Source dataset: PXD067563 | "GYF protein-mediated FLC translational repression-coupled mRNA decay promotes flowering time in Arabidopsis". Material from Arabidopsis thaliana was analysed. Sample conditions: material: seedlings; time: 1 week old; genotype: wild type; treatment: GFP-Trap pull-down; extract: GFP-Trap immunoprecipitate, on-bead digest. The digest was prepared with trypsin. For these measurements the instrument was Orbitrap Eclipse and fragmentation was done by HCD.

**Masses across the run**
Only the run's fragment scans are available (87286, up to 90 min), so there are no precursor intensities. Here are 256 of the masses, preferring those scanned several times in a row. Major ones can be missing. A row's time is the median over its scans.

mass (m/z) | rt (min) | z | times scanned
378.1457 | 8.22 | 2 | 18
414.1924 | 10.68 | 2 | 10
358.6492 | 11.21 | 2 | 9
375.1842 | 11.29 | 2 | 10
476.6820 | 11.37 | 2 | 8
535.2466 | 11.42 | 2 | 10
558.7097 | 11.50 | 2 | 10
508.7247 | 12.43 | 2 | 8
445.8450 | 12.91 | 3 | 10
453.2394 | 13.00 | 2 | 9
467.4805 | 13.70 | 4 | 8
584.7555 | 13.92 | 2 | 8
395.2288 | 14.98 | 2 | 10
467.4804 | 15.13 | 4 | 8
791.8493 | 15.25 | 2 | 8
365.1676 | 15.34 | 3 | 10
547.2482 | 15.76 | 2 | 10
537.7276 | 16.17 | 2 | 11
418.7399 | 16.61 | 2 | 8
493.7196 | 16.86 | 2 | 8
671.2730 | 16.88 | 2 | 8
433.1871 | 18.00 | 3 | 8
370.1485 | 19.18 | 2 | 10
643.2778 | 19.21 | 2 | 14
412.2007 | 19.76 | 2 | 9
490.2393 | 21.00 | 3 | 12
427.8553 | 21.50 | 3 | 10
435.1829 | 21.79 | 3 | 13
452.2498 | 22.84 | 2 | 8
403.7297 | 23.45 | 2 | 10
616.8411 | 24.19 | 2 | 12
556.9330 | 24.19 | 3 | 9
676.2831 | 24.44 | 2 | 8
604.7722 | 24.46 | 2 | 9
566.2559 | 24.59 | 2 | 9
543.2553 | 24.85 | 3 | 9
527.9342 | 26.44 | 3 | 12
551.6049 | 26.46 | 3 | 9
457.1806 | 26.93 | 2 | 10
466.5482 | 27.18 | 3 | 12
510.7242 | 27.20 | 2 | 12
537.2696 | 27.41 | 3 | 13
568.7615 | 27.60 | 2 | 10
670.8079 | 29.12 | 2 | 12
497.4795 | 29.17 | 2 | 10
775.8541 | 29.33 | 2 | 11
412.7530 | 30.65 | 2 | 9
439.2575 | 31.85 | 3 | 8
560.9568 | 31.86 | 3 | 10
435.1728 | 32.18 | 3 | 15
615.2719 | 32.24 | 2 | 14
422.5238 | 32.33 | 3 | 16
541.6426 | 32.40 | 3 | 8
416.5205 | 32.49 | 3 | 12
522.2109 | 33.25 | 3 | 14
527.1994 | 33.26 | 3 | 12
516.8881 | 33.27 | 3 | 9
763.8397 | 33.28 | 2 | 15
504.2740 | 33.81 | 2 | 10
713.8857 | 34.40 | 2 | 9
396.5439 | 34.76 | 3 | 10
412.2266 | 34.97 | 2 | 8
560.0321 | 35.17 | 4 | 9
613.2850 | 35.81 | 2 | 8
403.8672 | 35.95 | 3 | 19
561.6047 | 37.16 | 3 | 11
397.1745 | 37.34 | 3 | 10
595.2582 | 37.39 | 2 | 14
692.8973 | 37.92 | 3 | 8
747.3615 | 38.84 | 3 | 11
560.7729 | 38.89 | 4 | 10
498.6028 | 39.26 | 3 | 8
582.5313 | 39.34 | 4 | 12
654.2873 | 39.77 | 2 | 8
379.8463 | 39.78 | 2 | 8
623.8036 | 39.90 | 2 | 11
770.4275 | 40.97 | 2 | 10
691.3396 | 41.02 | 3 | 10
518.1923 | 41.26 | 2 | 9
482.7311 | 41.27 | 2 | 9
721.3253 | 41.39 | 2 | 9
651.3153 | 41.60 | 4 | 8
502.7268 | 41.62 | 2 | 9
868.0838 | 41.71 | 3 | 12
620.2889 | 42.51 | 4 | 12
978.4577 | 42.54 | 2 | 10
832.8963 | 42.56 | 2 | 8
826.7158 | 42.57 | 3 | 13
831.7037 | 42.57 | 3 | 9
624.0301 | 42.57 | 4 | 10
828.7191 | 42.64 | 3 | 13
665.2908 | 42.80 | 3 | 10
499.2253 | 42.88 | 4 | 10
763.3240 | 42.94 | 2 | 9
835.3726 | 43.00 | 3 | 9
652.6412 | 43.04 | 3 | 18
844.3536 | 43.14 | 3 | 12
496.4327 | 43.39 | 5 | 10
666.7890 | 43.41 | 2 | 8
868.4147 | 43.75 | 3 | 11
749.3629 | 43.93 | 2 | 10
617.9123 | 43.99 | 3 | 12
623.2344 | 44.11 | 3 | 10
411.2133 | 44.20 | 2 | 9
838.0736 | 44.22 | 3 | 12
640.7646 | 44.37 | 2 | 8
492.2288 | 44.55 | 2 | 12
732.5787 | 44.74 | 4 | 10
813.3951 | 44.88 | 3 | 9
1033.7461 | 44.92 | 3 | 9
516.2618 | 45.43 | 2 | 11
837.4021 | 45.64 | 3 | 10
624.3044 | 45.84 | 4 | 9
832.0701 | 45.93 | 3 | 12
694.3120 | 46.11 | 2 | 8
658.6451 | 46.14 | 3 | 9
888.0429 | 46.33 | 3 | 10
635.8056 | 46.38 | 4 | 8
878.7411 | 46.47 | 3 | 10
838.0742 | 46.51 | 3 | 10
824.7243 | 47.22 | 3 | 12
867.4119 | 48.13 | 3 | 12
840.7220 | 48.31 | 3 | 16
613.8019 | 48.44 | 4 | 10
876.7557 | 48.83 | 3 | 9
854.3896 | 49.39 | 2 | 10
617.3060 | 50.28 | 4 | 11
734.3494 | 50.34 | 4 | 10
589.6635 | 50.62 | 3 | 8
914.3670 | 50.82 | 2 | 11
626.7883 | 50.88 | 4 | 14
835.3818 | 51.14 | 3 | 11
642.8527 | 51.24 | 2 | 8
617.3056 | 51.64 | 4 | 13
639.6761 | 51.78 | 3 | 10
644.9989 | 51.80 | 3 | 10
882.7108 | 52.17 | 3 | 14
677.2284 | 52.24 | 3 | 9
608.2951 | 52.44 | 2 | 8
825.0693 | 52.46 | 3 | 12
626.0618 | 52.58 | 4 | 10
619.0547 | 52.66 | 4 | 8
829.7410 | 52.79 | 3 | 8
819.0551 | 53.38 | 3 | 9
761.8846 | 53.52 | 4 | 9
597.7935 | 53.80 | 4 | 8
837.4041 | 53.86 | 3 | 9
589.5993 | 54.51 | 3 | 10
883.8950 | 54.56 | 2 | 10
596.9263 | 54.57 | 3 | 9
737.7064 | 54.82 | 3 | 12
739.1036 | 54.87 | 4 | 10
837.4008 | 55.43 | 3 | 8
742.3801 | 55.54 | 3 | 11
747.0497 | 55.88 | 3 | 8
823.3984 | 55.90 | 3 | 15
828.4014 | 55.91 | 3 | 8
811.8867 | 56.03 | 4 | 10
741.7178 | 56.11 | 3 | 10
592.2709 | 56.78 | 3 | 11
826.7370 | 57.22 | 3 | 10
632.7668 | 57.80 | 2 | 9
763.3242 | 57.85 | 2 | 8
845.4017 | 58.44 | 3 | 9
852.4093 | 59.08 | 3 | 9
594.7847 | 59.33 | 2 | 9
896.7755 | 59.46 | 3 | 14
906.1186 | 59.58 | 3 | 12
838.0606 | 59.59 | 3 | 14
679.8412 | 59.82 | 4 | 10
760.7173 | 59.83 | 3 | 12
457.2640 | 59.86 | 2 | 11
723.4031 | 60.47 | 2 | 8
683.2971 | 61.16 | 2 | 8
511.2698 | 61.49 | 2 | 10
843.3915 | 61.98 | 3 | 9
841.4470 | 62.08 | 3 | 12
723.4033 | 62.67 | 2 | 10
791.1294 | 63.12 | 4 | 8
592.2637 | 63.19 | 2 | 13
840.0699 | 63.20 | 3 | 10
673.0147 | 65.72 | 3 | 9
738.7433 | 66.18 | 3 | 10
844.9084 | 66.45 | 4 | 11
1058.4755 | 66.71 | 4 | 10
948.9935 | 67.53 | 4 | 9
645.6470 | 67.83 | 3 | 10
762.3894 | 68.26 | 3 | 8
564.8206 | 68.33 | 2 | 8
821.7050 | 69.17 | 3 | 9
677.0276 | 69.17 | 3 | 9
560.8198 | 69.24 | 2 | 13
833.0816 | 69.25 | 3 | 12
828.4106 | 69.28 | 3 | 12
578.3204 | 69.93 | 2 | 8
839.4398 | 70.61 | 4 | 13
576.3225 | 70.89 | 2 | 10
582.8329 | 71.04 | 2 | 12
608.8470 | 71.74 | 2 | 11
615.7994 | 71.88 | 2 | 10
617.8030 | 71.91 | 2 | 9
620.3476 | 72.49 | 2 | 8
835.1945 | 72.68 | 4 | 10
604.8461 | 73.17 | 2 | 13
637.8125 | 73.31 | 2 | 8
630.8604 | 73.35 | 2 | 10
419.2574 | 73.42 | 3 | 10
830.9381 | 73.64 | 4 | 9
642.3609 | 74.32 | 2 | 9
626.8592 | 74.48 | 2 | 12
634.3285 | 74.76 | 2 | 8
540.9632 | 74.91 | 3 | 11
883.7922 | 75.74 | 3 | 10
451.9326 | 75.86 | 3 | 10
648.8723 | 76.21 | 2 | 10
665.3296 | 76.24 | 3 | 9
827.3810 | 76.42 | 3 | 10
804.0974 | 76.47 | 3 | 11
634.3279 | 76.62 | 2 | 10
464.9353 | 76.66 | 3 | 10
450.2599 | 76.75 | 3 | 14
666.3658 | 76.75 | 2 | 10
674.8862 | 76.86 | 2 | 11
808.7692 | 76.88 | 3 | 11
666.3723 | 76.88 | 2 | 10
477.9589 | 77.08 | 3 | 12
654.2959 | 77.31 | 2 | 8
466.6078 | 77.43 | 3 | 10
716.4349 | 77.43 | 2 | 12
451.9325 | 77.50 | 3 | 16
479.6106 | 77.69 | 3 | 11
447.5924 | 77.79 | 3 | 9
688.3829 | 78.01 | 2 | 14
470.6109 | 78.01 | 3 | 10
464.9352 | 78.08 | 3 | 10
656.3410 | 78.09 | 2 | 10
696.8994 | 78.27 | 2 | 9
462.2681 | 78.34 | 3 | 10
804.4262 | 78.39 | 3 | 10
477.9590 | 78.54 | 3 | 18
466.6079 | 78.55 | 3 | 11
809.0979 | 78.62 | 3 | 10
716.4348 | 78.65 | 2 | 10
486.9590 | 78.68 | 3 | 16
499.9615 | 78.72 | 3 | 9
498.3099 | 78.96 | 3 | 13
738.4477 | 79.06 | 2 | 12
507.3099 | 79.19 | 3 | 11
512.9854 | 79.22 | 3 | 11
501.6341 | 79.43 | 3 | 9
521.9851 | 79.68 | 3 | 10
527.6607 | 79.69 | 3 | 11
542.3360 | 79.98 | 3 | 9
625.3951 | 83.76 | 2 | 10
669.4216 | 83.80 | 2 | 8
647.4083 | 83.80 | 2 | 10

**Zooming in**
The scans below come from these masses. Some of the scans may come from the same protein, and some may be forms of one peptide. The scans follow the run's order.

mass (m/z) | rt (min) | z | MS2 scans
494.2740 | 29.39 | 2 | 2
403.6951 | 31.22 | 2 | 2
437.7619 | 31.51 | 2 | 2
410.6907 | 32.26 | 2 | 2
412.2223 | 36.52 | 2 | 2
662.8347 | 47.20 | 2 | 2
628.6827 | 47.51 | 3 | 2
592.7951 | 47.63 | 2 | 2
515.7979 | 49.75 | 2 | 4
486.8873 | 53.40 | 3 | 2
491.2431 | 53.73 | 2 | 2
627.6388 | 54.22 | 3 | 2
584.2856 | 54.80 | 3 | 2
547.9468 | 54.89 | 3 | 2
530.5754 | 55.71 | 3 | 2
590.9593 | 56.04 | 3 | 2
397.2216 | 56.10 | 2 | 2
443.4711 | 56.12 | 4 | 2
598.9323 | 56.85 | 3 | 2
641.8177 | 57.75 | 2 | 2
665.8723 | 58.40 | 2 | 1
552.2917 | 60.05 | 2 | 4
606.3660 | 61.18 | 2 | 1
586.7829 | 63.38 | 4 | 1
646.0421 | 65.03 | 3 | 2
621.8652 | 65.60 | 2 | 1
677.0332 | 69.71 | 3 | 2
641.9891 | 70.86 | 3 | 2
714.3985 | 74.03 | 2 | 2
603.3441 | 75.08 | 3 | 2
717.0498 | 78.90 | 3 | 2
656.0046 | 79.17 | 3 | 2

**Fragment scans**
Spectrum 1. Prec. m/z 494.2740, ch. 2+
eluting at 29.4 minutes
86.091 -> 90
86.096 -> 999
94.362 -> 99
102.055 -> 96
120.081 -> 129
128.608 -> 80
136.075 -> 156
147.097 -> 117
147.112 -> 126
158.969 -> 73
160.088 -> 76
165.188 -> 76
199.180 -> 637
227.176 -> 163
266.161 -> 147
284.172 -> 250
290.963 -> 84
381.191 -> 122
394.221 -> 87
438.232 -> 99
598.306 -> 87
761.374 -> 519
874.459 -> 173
Marked peaks:
147.11  y1
284.17  y2
598.31  y4
761.37  y5
381.19  y5²⁺
874.46  y6
227.18  b2
266.16  y2-H2O
394.22  y3-H2O
199.18  a2
86.10  L/I immonium
136.08  Y immonium
Putative peptide: ILYWQHK [99%]
Source protein: Phospholipase D beta 1 (PLDBETA1, P93733) (or a close relative)

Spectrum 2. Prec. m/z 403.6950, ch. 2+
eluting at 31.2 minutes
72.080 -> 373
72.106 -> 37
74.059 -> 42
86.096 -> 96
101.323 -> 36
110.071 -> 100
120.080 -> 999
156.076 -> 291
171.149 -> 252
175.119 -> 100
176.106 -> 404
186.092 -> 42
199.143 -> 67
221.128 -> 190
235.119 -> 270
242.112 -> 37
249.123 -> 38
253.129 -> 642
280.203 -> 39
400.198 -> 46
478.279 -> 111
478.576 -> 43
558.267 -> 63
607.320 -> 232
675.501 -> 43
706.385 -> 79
Marked peaks:
156.08  y1
253.13  y2
400.20  y3
558.27  y5
249.12  b2
235.12  y2-H2O
221.13  a2
74.06  T immonium
110.07  H immonium
120.08  F immonium
Putative peptide: FTSAFPH [95%]
Source protein: Probable elongation factor 1-gamma 2 (At1g57720, Q9FVT2)

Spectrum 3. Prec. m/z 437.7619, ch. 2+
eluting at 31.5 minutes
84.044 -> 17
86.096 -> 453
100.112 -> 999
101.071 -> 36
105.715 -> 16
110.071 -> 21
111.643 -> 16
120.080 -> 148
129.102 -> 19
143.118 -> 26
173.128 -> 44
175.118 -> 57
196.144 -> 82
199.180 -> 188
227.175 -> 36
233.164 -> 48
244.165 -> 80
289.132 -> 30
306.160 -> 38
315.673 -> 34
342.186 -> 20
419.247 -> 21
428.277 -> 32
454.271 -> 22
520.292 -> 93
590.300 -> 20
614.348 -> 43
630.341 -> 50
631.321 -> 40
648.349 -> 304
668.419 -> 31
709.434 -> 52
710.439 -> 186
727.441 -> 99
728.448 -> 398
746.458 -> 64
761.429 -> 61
Marked peaks:
175.12  y1
306.16  y2
419.25  y3
520.29  y4
648.35  y5
761.43  y6
227.18  b2
289.13  y2-NH3
630.34  y5-H2O
631.32  y5-NH3
315.67  y5-H2O²⁺
199.18  a2
84.04  Q-NH3 immonium
86.10  L/I immonium
101.07  Q immonium
Putative peptide: IIQTIMR [99%]
Source protein: Serine/threonine-protein kinase STN7, chloroplastic (STN7, Q9S713)

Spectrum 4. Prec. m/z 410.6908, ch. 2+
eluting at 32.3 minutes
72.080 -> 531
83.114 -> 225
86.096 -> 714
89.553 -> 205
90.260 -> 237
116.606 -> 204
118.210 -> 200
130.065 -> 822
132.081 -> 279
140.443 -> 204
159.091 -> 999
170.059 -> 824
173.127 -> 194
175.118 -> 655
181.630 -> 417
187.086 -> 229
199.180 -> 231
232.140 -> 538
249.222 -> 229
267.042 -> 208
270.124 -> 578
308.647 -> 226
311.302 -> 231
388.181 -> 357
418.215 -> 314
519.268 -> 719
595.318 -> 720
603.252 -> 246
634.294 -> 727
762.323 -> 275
Marked peaks: -
Putative peptide: none found

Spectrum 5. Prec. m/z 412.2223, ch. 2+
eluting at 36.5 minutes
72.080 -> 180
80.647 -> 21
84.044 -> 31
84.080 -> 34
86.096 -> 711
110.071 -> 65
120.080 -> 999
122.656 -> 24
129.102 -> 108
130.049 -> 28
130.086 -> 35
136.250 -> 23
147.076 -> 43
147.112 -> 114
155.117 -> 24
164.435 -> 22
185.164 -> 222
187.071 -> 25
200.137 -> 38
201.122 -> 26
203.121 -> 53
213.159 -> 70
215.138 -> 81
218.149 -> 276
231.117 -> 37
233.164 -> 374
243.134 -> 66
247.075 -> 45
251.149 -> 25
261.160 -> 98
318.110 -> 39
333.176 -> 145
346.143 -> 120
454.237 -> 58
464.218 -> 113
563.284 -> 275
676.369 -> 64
Marked peaks:
147.11  y1
218.15  y2
333.18  y3
464.22  y4
563.28  y5
676.37  y6
261.16  b2
129.10  y1-H2O
130.09  y1-NH3
200.14  y2-H2O
201.12  y2-NH3
233.16  a2
185.16  int. LV-CO
187.07  int. DA
203.12  int. VM-CO
213.16  int. LV
231.12  int. VM
247.08  int. MD
318.11  int. MDA
346.14  int. VMD
72.08  V immonium
84.08  K-NH3 immonium
86.10  L/I immonium
120.08  F immonium
Putative peptide: FLVMDAK [99%]
Source protein: Probable carotenoid cleavage dioxygenase 4, chloroplastic (CCD4, O49675)

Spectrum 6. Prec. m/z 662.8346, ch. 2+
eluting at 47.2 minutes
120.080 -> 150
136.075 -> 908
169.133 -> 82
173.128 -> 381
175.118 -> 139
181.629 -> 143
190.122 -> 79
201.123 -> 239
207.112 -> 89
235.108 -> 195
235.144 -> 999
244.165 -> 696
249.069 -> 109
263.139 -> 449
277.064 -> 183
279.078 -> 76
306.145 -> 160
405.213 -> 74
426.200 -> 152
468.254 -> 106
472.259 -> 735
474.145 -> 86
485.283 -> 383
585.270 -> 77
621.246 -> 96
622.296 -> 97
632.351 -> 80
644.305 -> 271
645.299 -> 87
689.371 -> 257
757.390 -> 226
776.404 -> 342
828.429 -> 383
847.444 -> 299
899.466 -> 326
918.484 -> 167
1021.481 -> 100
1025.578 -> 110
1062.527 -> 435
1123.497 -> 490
Marked peaks:
244.17  y2
472.26  y4
644.31  y6
757.39  y7
828.43  y8
899.47  y9
1062.53  y10
263.14  b2
426.20  b3
235.14  a2
207.11  int. YA-CO
235.11  int. YA
306.15  int. YAA
405.21  int. VYAA
136.08  Y immonium
Putative peptide: YVYAAIGDPMPK [99%]
Source protein: Probable carotenoid cleavage dioxygenase 4, chloroplastic (CCD4, O49675)

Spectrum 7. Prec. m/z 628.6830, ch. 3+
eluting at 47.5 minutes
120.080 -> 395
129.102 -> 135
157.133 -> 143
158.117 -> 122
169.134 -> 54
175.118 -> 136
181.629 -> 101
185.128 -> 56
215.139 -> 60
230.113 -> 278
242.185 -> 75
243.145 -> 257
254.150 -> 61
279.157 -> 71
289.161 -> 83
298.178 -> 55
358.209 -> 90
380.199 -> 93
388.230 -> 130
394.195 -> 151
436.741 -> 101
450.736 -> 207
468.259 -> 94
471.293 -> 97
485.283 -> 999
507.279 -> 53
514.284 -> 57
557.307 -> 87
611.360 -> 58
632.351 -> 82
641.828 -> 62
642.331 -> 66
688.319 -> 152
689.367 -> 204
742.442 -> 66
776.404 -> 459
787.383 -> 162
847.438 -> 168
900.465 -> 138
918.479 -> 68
Marked peaks:
230.11  y2
358.21  y3
471.29  y4
742.44  y7
185.13  b2
688.32  b6
787.38  b7
394.20  b7²⁺
900.47  b8
450.74  b8²⁺
507.28  b9²⁺
641.83  b12-H2O²⁺
642.33  b12-NH3²⁺
157.13  a2
Putative peptide: ALNDHHVLLEGTLLKPN [99%]
Source protein: Fructose-bisphosphate aldolase 5, cytosolic (FBA5, O65581)

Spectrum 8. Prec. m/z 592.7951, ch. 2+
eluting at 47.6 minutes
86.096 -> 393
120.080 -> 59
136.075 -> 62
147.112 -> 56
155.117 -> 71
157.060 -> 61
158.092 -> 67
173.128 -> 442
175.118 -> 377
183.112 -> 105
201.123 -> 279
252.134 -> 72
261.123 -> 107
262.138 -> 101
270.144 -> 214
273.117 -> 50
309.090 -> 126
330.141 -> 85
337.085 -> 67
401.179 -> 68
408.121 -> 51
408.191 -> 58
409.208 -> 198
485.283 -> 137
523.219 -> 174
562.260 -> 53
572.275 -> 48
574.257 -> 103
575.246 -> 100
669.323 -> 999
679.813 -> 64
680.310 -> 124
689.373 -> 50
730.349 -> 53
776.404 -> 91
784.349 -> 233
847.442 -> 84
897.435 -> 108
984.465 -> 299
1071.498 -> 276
Marked peaks:
147.11  y1
262.14  y2
409.21  y3
572.28  y4
669.32  y5
784.35  y6
897.44  y7
984.47  y8
1071.50  y9
201.12  b2
183.11  b2-H2O
270.14  b3-H2O
173.13  a2
261.12  int. PY
408.19  int. PYF
523.22  int. DPYF
86.10  L/I immonium
120.08  F immonium
136.08  Y immonium
Putative peptide: LSSLDPYFDK [99%]
Source protein: UDP-arabinopyranose mutase 2 (RGP2, Q9LFW1)

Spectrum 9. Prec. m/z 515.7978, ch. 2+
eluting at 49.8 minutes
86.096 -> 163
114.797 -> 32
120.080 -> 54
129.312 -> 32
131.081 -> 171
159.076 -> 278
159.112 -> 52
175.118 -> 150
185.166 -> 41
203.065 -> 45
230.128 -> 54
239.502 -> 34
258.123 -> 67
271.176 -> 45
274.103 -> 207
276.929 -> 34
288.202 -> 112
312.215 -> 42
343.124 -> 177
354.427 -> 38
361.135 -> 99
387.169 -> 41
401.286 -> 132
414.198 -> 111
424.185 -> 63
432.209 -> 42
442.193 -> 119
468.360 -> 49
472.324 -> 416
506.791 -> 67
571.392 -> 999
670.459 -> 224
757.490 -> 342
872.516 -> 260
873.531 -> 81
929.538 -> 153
Marked peaks:
175.12  y1
288.20  y2
401.29  y3
472.32  y4
571.39  y5
670.46  y6
757.49  y7
872.52  y8
929.54  y9
159.08  b2
274.10  b3
361.14  b4
271.18  y2-NH3
343.12  b4-H2O
442.19  b5-H2O
131.08  a2
506.79  precursor-H2O²⁺
203.07  int. DS
86.10  L/I immonium
Putative peptide: TGDSVVALLR [99%]
Source protein: Pyruvate kinase (AXX17_At5g55530, A0A178UH02)

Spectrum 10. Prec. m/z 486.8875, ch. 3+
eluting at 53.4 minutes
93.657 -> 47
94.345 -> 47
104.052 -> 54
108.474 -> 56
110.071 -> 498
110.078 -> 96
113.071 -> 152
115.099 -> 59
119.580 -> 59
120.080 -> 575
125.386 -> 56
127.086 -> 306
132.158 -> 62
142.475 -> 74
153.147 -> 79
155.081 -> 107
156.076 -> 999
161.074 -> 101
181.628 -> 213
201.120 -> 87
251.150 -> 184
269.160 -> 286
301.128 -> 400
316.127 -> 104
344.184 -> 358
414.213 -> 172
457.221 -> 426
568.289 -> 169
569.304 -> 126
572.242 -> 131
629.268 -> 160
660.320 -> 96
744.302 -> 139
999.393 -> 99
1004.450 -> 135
Marked peaks:
156.08  y1
269.16  y2
457.22  y4
572.24  y5
629.27  y6
744.30  y7
1004.45  y9
155.08  b2
568.29  b5
251.15  y2-H2O
127.09  a2
301.13  int. YH
414.21  int. YHL
104.05  M immonium
110.07  H immonium
120.08  F immonium
Putative peptide: GPYHLFDGDGMLH [99%]
Source protein: Probable carotenoid cleavage dioxygenase 4, chloroplastic (CCD4, O49675)

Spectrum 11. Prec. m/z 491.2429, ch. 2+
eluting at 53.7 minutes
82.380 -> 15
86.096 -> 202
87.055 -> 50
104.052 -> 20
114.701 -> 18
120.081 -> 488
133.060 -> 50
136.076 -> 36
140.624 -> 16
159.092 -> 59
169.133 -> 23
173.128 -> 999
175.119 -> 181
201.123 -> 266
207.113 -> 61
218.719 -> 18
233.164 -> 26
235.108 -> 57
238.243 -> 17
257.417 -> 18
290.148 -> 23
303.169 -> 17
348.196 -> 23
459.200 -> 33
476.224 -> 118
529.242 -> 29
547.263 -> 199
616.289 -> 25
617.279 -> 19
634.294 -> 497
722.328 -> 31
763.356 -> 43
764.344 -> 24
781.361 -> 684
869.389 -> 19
Marked peaks:
175.12  y1
290.15  y2
476.22  y3
547.26  y4
634.29  y5
781.36  y6
201.12  b2
459.20  y3-NH3
616.29  y5-H2O
763.36  y6-H2O
173.13  a2
207.11  int. FS-CO
235.11  int. FS
86.10  L/I immonium
120.08  F immonium
159.09  W immonium
Putative peptide: SLFSAWDR [99%]
Source protein: Selenium-binding protein 2 (SBP2, Q93WN0) (or a close relative)

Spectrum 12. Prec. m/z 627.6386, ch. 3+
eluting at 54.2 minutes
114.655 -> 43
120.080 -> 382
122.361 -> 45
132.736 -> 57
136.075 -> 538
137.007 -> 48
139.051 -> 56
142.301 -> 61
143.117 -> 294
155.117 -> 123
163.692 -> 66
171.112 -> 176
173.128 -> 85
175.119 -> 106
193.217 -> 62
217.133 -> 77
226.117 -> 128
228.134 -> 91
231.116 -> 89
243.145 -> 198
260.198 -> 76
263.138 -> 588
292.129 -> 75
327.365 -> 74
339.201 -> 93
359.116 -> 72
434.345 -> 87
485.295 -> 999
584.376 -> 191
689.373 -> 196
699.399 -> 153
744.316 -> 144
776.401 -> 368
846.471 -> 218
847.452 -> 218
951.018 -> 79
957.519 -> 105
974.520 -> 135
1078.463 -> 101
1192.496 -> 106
Marked peaks:
260.20  y2
584.38  y5
699.40  y6
846.47  y7
974.52  y8
171.11  b2
228.13  b3
744.32  b8
143.12  a2
339.20  int. PQI
120.08  F immonium
136.08  Y immonium
Putative peptide: AVGEDGNTYQFDVPQIK [99%]
Source protein: Selenium-binding protein 2 (SBP2, Q93WN0)

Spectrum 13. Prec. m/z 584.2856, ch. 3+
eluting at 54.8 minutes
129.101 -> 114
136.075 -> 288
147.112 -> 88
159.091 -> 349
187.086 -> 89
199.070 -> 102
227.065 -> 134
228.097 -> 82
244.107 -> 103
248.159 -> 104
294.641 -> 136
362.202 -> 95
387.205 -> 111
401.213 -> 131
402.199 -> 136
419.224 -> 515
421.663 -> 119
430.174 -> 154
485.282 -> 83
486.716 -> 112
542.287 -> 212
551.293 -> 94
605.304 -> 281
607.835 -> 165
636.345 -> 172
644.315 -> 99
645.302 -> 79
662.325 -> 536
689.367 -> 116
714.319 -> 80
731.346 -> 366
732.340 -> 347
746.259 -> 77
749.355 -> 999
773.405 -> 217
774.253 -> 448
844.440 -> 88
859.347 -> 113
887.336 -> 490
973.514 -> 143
Marked peaks:
636.35  y5
773.41  y6
387.21  y6²⁺
973.51  y8
551.29  y9²⁺
607.84  y10²⁺
689.37  y11²⁺
542.29  y9-H2O²⁺
227.07  b2-H2O
136.08  Y immonium
Putative peptide: EDEYLQSLHFNSLR [99%]
Source protein: ATP sulfurylase 2 (APS2, Q43870)

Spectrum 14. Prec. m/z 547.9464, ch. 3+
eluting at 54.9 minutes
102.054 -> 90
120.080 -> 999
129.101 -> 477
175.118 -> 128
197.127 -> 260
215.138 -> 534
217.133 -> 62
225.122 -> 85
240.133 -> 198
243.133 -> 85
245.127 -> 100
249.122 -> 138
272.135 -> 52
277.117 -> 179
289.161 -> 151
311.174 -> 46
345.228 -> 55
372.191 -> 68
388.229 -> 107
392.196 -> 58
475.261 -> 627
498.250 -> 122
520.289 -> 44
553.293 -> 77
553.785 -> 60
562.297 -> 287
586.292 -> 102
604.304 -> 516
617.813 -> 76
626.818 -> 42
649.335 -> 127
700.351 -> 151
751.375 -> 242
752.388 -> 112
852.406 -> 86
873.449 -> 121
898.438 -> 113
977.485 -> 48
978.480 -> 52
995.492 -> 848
Marked peaks:
175.12  y1
289.16  y2
388.23  y3
475.26  y4
604.30  y5
751.38  y6
898.44  y7
995.49  y8
498.25  y8²⁺
562.30  y9²⁺
626.82  y10²⁺
700.35  y11²⁺
243.13  b2
272.14  y2-NH3
586.29  y5-H2O
977.49  y8-H2O
553.29  y9-H2O²⁺
553.79  y9-NH3²⁺
617.81  y10-H2O²⁺
225.12  b2-H2O
372.19  b3-H2O
873.45  b7-H2O
102.05  a1
215.14  a2
217.13  int. PF-CO
245.13  int. PF
249.12  int. FE-CO
277.12  int. FE
392.20  int. PFF
520.29  int. KPFF
120.08  F immonium
978.48  y8-H2O M+1
Putative peptide: ELFEKPFFESVNR [99%]
Source protein: Spermidine synthase 2 (SPDSYN2, O48661)

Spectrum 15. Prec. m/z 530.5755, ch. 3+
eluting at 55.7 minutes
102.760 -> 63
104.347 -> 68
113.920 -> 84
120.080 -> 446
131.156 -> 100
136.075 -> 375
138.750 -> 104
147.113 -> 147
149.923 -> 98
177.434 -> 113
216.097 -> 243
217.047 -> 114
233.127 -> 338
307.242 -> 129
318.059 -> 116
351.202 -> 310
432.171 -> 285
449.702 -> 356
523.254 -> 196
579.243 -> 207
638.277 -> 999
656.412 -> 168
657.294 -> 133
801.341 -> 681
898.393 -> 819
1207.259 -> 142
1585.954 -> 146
Marked peaks:
147.11  y1
351.20  y3
523.25  y5
638.28  y6
801.34  y7
898.39  y8
449.70  y8²⁺
216.10  b2
432.17  b4
579.24  b5
120.08  F immonium
136.08  Y immonium
Putative peptide: TNTDFLPYN(+0.98)GDGFK [99%]
Source protein: Oxygen-evolving enhancer protein 2-1, chloroplastic (PSBP1, Q42029)

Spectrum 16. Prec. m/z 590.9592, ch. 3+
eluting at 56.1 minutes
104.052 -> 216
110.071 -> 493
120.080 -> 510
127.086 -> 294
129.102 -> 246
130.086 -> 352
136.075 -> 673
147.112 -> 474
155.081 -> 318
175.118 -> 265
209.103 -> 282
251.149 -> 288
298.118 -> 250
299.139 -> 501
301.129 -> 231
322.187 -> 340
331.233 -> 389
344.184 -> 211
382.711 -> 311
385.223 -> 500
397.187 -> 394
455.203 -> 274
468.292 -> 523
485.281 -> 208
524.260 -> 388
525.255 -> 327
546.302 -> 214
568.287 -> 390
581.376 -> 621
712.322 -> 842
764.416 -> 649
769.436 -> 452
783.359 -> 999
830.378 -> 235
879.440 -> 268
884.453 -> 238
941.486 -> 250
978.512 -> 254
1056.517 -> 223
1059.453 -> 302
Against scan 10, the neutral mass is about 312.22 Da heavier. The peaks in common include that scan's b2 and b5. Moved by the same mass: scan 10's y1 to 468.29 (y4 here), y2 to 581.38 (y5 here), y4 to 769.44 (y7 here), y6 to 941.49 (y9 here), y7 to 1056.52 (y10 here).
Marked peaks:
147.11  y1
331.23  y3
468.29  y4
581.38  y5
769.44  y7
385.22  y7²⁺
941.49  y9
1056.52  y10
155.08  b2
455.20  b4
568.29  b5
830.38  b7
1059.45  b10
129.10  y1-H2O
130.09  y1-NH3
127.09  a2
209.10  int. HA
251.15  int. HL
301.13  int. YH
322.19  int. LHA
104.05  M immonium
110.07  H immonium
120.08  F immonium
136.08  Y immonium
Putative peptide: GPYHLFDGDGMLHAIK [99%]
Source protein: Probable carotenoid cleavage dioxygenase 4, chloroplastic (CCD4, O49675)

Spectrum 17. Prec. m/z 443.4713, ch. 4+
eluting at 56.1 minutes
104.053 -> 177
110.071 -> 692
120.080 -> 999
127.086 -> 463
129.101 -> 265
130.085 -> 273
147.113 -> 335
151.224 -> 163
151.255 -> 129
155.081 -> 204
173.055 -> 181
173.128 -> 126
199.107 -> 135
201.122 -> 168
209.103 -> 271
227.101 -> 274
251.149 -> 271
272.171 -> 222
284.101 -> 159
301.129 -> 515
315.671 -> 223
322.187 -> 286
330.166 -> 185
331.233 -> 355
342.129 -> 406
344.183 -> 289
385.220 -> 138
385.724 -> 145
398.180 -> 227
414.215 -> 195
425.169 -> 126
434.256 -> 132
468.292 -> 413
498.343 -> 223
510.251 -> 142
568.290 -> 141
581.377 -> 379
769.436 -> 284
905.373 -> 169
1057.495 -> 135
The same neutral mass as scan 16, at another charge and at about the same time. Shared peaks include scan 16's b2, b5, y1, y3, y4, y5, y7 and y7²⁺.
Marked peaks:
147.11  y1
331.23  y3
468.29  y4
581.38  y5
769.44  y7
385.22  y7²⁺
155.08  b2
568.29  b5
129.10  y1-H2O
130.09  y1-NH3
127.09  a2
173.06  int. DG
209.10  int. HA
251.15  int. HL
301.13  int. YH
322.19  int. LHA
398.18  int. PYH
414.22  int. YHL
104.05  M immonium
110.07  H immonium
120.08  F immonium
Putative peptide: GPYHLFDGDGMLHAIK [90%]
Source protein: Probable carotenoid cleavage dioxygenase 4, chloroplastic (CCD4, O49675)

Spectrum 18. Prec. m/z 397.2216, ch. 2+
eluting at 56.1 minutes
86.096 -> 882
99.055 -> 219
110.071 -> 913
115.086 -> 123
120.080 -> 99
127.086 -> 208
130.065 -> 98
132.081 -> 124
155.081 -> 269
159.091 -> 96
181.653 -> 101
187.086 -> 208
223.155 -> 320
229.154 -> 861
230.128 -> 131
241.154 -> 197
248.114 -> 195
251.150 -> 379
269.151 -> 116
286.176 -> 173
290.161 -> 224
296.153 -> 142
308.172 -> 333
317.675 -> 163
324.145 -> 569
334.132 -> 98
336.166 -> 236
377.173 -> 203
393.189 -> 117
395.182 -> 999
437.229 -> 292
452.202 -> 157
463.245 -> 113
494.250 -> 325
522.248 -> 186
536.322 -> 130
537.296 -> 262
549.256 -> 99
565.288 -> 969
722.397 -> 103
Marked peaks:
229.15  y2
286.18  y3
536.32  y5
722.40  y6
395.18  b3
565.29  b5
377.17  b3-H2O
230.13  a2
537.30  a5
127.09  int. GP-CO
155.08  int. GP
223.16  int. HI-CO
251.15  int. HI
296.15  int. WH-CO
308.17  int. HIG
324.15  int. WH
437.23  int. WHI
494.25  int. WHIG
86.10  L/I immonium
110.07  H immonium
159.09  W immonium
Putative peptide: AWHIGPL [95%]
Source protein: UDP-glycosyltransferase 73B1 (UGT73B1, Q8VZE9) (or a close relative)

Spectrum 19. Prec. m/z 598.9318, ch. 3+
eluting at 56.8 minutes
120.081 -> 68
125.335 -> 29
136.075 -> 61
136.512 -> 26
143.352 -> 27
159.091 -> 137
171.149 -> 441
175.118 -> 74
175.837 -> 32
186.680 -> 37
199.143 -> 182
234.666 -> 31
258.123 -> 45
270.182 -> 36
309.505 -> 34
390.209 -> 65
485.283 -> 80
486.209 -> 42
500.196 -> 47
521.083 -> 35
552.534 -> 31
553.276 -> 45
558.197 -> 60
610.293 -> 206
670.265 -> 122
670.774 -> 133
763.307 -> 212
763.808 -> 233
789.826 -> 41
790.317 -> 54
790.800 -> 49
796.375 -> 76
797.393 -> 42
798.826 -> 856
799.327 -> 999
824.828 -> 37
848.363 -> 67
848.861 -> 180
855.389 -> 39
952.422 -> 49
Marked peaks:
175.12  y1
390.21  y3
553.28  y4
610.29  y5
796.38  y6
670.27  y10²⁺
763.31  y11²⁺
798.83  y12²⁺
848.36  y13²⁺
199.14  b2
270.18  b3
789.83  y12-H2O²⁺
790.32  y12-NH3²⁺
171.15  a2
258.12  int. AW
558.20  int. AWYD(+21.98)
136.08  Y immonium
159.09  W immonium
763.81  y11²⁺ M+1
799.33  y12²⁺ M+1
Putative peptide: VVAWYDNEWGYSQR, carrying a sodium ion in place of a proton (+21.982 Da) at an undetermined site [90%]
Source protein: Glyceraldehyde-3-phosphate dehydrogenase GAPB, chloroplastic (GAPB, P25857)

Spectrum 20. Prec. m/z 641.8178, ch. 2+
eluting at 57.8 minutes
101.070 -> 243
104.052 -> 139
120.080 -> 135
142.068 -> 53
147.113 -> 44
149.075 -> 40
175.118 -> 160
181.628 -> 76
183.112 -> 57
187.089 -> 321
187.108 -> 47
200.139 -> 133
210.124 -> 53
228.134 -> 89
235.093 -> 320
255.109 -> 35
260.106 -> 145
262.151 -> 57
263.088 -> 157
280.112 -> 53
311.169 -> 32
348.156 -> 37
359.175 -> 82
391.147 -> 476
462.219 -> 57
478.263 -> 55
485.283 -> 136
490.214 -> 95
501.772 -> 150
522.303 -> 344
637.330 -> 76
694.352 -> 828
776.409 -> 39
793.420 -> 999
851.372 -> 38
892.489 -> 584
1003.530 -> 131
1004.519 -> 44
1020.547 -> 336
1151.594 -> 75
Marked peaks:
175.12  y1
262.15  y2
522.30  y4
637.33  y5
694.35  y6
793.42  y7
892.49  y8
1020.55  y9
1151.59  y10
263.09  b2
391.15  b3
490.21  b4
1003.53  y9-NH3
501.77  y9-H2O²⁺
235.09  a2
462.22  a4
200.14  int. QV-CO
228.13  int. QV
260.11  int. MQ
359.18  int. MQV
101.07  Q immonium
104.05  M immonium
120.08  F immonium
Putative peptide: MMQVVGDFISR [99%]
Source protein: UDP-glycosyltransferase 73B1 (UGT73B1, Q8VZE9)

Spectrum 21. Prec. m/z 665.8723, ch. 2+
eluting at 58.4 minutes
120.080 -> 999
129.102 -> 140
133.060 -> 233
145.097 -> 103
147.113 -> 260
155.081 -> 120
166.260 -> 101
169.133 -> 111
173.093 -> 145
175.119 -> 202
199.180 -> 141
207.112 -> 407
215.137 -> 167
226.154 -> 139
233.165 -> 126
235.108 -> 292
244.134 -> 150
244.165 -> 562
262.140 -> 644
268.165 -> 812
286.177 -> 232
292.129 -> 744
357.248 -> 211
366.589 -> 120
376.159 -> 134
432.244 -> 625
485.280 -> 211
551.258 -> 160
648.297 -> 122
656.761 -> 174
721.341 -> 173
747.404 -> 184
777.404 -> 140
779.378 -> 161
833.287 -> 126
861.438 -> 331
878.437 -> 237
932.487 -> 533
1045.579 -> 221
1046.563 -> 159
Marked peaks:
147.11  y1
244.17  y2
357.25  y3
747.40  y6
861.44  y7
932.49  y8
1045.58  y9
173.09  b2
286.18  b3
129.10  y1-H2O
226.15  y2-H2O
155.08  b2-H2O
268.17  b3-H2O
145.10  a2
215.14  int. TL
376.16  int. NNF
120.08  F immonium
Putative peptide: ATLLANNFELPK [99%]
Source protein: Uncharacterized oxidoreductase At4g09670 (At4g09670, Q9SZ83)

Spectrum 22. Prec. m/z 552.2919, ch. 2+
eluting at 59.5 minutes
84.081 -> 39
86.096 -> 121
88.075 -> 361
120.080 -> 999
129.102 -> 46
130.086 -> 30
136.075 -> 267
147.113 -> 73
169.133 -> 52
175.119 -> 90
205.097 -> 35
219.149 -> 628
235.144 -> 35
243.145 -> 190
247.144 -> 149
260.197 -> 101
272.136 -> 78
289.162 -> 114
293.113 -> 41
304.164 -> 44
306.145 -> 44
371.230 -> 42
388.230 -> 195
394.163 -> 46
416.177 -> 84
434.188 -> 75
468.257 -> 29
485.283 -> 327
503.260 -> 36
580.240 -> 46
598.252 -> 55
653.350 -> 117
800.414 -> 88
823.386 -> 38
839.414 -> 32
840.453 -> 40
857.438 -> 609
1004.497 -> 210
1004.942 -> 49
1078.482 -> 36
Marked peaks:
147.11  y1
260.20  y2
653.35  y5
800.41  y6
857.44  y7
1004.50  y8
247.14  b2
304.16  b3
129.10  y1-H2O
130.09  y1-NH3
371.23  y3-H2O
219.15  a2
205.10  int. FG
293.11  int. YE
306.15  int. GFT
84.08  K-NH3 immonium
86.10  L/I immonium
120.08  F immonium
136.08  Y immonium
Putative peptide: VFGFTYELK [99%]
Source protein: Threonine--tRNA ligase, mitochondrial 1 (THRRS, O04630)

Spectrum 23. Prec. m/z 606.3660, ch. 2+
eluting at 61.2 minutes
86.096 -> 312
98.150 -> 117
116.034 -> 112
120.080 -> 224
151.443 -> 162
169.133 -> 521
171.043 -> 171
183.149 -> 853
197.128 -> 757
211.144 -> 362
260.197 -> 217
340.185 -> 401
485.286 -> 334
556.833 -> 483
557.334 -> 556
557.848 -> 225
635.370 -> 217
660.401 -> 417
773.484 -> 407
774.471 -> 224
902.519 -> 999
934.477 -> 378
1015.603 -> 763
Marked peaks:
260.20  y2
660.40  y6
773.48  y7
902.52  y8
1015.60  y9
556.83  y10²⁺
197.13  b2
635.37  b6-H2O
169.13  a2
183.15  int. PI-CO
211.14  int. PI
340.19  int. PIE
86.10  L/I immonium
557.33  y10²⁺ M+1
Putative peptide: VPIEITIGELK [99%]
Source protein: Probable aldo-keto reductase 5 (At1g60730, Q9ASZ9)

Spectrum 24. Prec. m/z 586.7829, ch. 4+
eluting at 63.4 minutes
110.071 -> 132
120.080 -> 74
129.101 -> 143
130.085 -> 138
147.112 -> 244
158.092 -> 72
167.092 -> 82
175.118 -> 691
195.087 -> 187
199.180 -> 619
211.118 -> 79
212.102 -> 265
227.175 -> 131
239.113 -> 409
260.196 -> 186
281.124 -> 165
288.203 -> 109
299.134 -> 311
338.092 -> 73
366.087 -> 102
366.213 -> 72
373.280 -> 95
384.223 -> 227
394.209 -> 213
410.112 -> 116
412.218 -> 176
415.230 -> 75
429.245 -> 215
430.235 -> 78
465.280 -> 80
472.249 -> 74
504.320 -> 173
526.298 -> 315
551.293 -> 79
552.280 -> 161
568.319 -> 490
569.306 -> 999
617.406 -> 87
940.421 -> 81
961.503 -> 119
Marked peaks: -
Putative peptide: unassigned

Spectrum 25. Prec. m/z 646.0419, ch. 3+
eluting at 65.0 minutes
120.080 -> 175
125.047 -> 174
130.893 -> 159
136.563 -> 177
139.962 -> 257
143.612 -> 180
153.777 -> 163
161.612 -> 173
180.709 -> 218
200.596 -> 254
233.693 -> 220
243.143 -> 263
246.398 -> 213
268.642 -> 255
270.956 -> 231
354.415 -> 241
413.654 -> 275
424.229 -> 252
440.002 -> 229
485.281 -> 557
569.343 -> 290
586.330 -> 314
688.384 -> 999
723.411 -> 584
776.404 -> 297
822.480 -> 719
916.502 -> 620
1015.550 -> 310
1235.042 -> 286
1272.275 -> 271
Marked peaks:
688.38  y6
916.50  y8
1015.55  y9
243.14  b2
569.34  b5
723.41  b7
822.48  b8
Putative peptide: KNVNLPGVVVDLPTLTEK [90%]
Source protein: Pyruvate kinase (AXX17_At5g55530, A0A178UH02)

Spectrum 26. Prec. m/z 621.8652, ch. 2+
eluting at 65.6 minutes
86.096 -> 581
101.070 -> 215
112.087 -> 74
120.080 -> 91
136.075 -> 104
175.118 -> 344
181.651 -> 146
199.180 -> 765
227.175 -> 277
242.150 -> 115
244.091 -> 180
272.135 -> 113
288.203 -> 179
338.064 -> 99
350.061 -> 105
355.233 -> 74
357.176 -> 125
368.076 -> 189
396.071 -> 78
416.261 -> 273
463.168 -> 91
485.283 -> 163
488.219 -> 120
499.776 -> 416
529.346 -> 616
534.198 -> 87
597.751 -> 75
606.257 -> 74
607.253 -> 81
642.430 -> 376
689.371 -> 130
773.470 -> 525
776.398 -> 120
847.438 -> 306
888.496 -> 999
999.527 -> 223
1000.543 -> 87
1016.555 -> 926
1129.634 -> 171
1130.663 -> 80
Marked peaks:
175.12  y1
288.20  y2
416.26  y3
529.35  y4
642.43  y5
773.47  y6
888.50  y7
1016.56  y8
1129.63  y9
227.18  b2
355.23  b3
999.53  y8-NH3
499.78  y8-H2O²⁺
199.18  a2
242.15  int. LQ
244.09  int. QD
357.18  int. LQD
488.22  int. LQDM
86.10  L/I immonium
101.07  Q immonium
112.09  R-NH3 immonium
Putative peptide: ILQDMILQLR [99%]
Source protein: Protein C2-DOMAIN ABA-RELATED 8 (CAR8, O49303)

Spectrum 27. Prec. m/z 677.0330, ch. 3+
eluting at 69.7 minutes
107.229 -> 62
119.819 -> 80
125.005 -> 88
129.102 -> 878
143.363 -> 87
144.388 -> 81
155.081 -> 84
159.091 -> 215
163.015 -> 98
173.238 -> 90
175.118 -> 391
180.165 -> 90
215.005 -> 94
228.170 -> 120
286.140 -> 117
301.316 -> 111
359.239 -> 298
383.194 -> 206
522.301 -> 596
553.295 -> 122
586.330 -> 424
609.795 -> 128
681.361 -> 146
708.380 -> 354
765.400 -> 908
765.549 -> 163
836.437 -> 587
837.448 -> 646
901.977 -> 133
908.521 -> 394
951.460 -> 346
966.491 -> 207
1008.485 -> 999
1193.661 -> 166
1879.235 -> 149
Marked peaks:
175.12  y1
359.24  y3
522.30  y4
708.38  y5
765.40  y6
836.44  y7
951.46  y8
1008.49  y9
228.17  b2
908.52  b10
155.08  int. PG
286.14  int. GLD
383.19  int. PGLD
553.30  int. PGLDGL
159.09  W immonium
Putative peptide: VKPGLDGLGALGDAGWYAIR [98%]
Source protein: Uncharacterized oxidoreductase At4g09670 (At4g09670, Q9SZ83)

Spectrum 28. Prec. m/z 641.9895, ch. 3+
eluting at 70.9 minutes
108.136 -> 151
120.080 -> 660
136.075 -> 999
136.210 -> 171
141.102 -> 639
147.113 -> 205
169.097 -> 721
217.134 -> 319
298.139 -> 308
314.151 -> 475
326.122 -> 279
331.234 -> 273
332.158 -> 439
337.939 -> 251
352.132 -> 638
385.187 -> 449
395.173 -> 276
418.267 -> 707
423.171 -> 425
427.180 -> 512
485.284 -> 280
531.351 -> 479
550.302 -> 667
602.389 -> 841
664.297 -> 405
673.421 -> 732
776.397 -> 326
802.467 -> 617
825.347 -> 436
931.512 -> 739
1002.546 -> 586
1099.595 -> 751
Marked peaks:
147.11  y1
331.23  y3
418.27  y4
531.35  y5
602.39  y6
673.42  y7
802.47  y8
931.51  y9
1002.55  y10
1099.60  y11
550.30  y11²⁺
352.13  b3
423.17  b4
825.35  b8
395.17  a4
141.10  int. AP-CO
169.10  int. AP
298.14  int. PAE
332.16  int. YAP
427.18  int. PAEE
120.08  F immonium
136.08  Y immonium
Putative peptide: MGYAPFSAPAEEAAISALK [99%]
Source protein: Probable elongation factor 1-gamma 2 (At1g57720, Q9FVT2)

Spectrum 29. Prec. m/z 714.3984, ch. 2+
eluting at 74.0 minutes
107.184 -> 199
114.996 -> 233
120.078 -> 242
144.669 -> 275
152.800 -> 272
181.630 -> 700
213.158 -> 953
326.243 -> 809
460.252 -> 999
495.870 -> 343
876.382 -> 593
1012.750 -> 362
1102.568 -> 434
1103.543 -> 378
Marked peaks:
460.25  y4
876.38  y7
1102.57  y9
213.16  b2
326.24  b3
Putative peptide: VLLLIWDDPTSR [90%]
Source protein: Phospholipase D beta 1 (PLDBETA1, P93733)

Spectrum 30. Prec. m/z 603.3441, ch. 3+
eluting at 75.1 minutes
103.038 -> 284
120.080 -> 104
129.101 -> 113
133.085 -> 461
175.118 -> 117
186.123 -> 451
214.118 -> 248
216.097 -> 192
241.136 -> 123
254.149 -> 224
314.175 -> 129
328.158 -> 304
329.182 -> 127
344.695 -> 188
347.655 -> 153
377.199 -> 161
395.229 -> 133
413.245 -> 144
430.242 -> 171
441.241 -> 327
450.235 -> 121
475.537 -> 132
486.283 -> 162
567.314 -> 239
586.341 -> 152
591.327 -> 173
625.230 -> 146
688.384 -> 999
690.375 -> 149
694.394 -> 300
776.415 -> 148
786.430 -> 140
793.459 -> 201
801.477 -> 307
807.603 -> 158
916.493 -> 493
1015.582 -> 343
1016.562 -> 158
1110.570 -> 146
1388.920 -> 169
Compared with scan 25, the neutral mass is about 128.09 Da lighter. Recurring here: that scan's y6 and y8. Moved by the same mass: that scan's b5 to 441.24 (b4 here), b8 to 694.39 (b7 here).
Marked peaks:
377.20  y3
591.33  y5
688.38  y6
344.70  y6²⁺
801.48  y7
916.49  y8
1015.58  y9
214.12  b2
328.16  b3
441.24  b4
694.39  b7
793.46  b8
129.10  y1-H2O
450.24  y8-NH3²⁺
776.42  b8-NH3
186.12  a2
413.25  a4
254.15  int. PGV
567.31  int. PGVVVD
Putative peptide: NVNLPGVVVDLPTLTEK [99%]
Source protein: Pyruvate kinase (AXX17_At5g55530, A0A178UH02)

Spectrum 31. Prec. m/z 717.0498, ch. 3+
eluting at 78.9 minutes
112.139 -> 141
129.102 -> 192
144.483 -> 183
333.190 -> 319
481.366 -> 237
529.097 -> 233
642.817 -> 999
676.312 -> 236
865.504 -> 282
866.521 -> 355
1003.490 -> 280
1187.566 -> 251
Marked peaks:
333.19  y2
676.31  y5
1003.49  y8
1187.57  y10
642.82  y11²⁺
865.50  b8
129.10  y1-H2O
Putative peptide: AKNPLDLLPPSPMVLDDWK [60%]; alternatively none of these [40%]
Source protein: Probable elongation factor 1-gamma 2 (At1g57720, Q9FVT2) (or a close relative), if the peptide is right

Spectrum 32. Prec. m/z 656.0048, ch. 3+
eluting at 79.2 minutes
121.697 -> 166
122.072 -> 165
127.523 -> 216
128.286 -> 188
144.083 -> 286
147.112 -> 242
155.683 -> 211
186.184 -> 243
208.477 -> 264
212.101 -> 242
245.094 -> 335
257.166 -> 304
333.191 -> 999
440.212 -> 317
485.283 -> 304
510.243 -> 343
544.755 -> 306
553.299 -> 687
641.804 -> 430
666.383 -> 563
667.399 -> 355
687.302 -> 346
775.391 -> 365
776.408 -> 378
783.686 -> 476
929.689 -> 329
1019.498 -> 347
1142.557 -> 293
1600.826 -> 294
Marked peaks:
147.11  y1
333.19  y2
775.39  y6
1019.50  y8
510.24  y8²⁺
212.10  b2
440.21  b4
553.30  b5
666.38  b6
544.76  y9-H2O²⁺
641.80  y11-H2O²⁺
245.09  int. PM(+15.99)
687.30  int. PM(+15.99)VLDD
Putative peptide: NPLDLLPPSPM(+15.99)VLDDWK [99%]
Source protein: Probable elongation factor 1-gamma 2 (At1g57720, Q9FVT2) (or a close relative)

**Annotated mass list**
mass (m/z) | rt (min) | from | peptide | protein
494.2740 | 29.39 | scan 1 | ILYWQHK | PLDBETA1 (or a close relative)
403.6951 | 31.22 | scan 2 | FTSAFPH | At1g57720
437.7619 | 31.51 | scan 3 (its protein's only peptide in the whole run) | IIQTIMR | STN7 (rests on one peptide)
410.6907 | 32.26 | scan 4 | unlabelled | -
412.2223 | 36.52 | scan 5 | FLVMDAK | CCD4
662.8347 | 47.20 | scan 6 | YVYAAIGDPMPK | CCD4
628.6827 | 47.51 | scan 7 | ALNDHHVLLEGTLLKPN | FBA5
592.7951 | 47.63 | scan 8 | LSSLDPYFDK | RGP2
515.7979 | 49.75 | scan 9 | TGDSVVALLR | Pyruvate kinase (A0A178UH02)
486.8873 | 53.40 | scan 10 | GPYHLFDGDGMLH | CCD4
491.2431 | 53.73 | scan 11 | SLFSAWDR | SBP2 (or a close relative)
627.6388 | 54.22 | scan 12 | AVGEDGNTYQFDVPQIK | SBP2
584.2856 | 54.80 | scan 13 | EDEYLQSLHFNSLR | APS2
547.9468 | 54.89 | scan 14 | ELFEKPFFESVNR | SPDSYN2
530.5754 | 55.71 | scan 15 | TNTDFLPYN(+0.98)GDGFK | PSBP1
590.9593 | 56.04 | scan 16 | GPYHLFDGDGMLHAIK | CCD4
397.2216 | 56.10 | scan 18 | AWHIGPL | UGT73B1 (or a close relative)
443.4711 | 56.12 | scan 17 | GPYHLFDGDGMLHAIK | CCD4
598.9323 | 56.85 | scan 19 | VVAWYDNEWGYSQR, carrying a sodium ion in place of a proton (+21.982 Da) at an undetermined site | GAPB
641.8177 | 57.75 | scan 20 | MMQVVGDFISR | UGT73B1
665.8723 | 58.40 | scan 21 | ATLLANNFELPK | At4g09670
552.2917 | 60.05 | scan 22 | VFGFTYELK | THRRS
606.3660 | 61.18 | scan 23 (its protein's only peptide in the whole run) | VPIEITIGELK | At1g60730 (rests on one peptide)
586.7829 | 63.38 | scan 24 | unlabelled | -
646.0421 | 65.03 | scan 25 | KNVNLPGVVVDLPTLTEK | Pyruvate kinase (A0A178UH02)
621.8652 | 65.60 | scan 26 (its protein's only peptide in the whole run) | ILQDMILQLR | CAR8 (rests on one peptide)
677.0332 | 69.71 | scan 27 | VKPGLDGLGALGDAGWYAIR | At4g09670
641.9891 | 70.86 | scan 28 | MGYAPFSAPAEEAAISALK | At1g57720
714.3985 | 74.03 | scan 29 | VLLLIWDDPTSR | PLDBETA1
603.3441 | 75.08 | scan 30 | NVNLPGVVVDLPTLTEK | Pyruvate kinase (A0A178UH02)
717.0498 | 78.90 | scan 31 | AKNPLDLLPPSPMVLDDWK (uncertain) | At1g57720 (or a close relative), if the peptide is right
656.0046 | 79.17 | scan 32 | NPLDLLPPSPM(+15.99)VLDDWK | At1g57720 (or a close relative)

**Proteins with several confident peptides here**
- Scans 1 and 29: 2 peptides of Phospholipase D beta 1 (PLDBETA1, P93733). These scans cover residues 534-545 and 857-863 of its 1083 residues. 1 of the peptides could also come from a close relative.
- Scans 2, 28 and 32: 3 peptides of Probable elongation factor 1-gamma 2 (At1g57720, Q9FVT2). These scans cover residues 117-135, 179-185 and 255-271 of its 413 residues. 1 of the peptides could also come from a close relative. Scan 31 may belong here too.
- Scans 5, 6, 10, 16 and 17: 4 peptides of Probable carotenoid cleavage dioxygenase 4, chloroplastic (CCD4, O49675). These scans cover residues 155-170, 479-490 and 556-562 of its 595 residues.
- Scans 9, 25 and 30: 3 peptides of Pyruvate kinase (AXX17_At5g55530, A0A178UH02). These scans cover residues 164-181 and 476-485 of its 498 residues.
- Scans 11 and 12: 2 peptides of Selenium-binding protein 2 (SBP2, Q93WN0). These scans cover residues 378-394 and 419-426 of its 487 residues. 1 of the peptides could also come from a close relative.
- Scans 18 and 20: 2 peptides of UDP-glycosyltransferase 73B1 (UGT73B1, Q8VZE9). These scans cover residues 248-254 and 420-430 of its 488 residues. 1 of the peptides could also come from a close relative.
- Scans 21 and 27: 2 peptides of Uncharacterized oxidoreductase At4g09670 (At4g09670, Q9SZ83). These scans cover residues 175-206 of its 362 residues.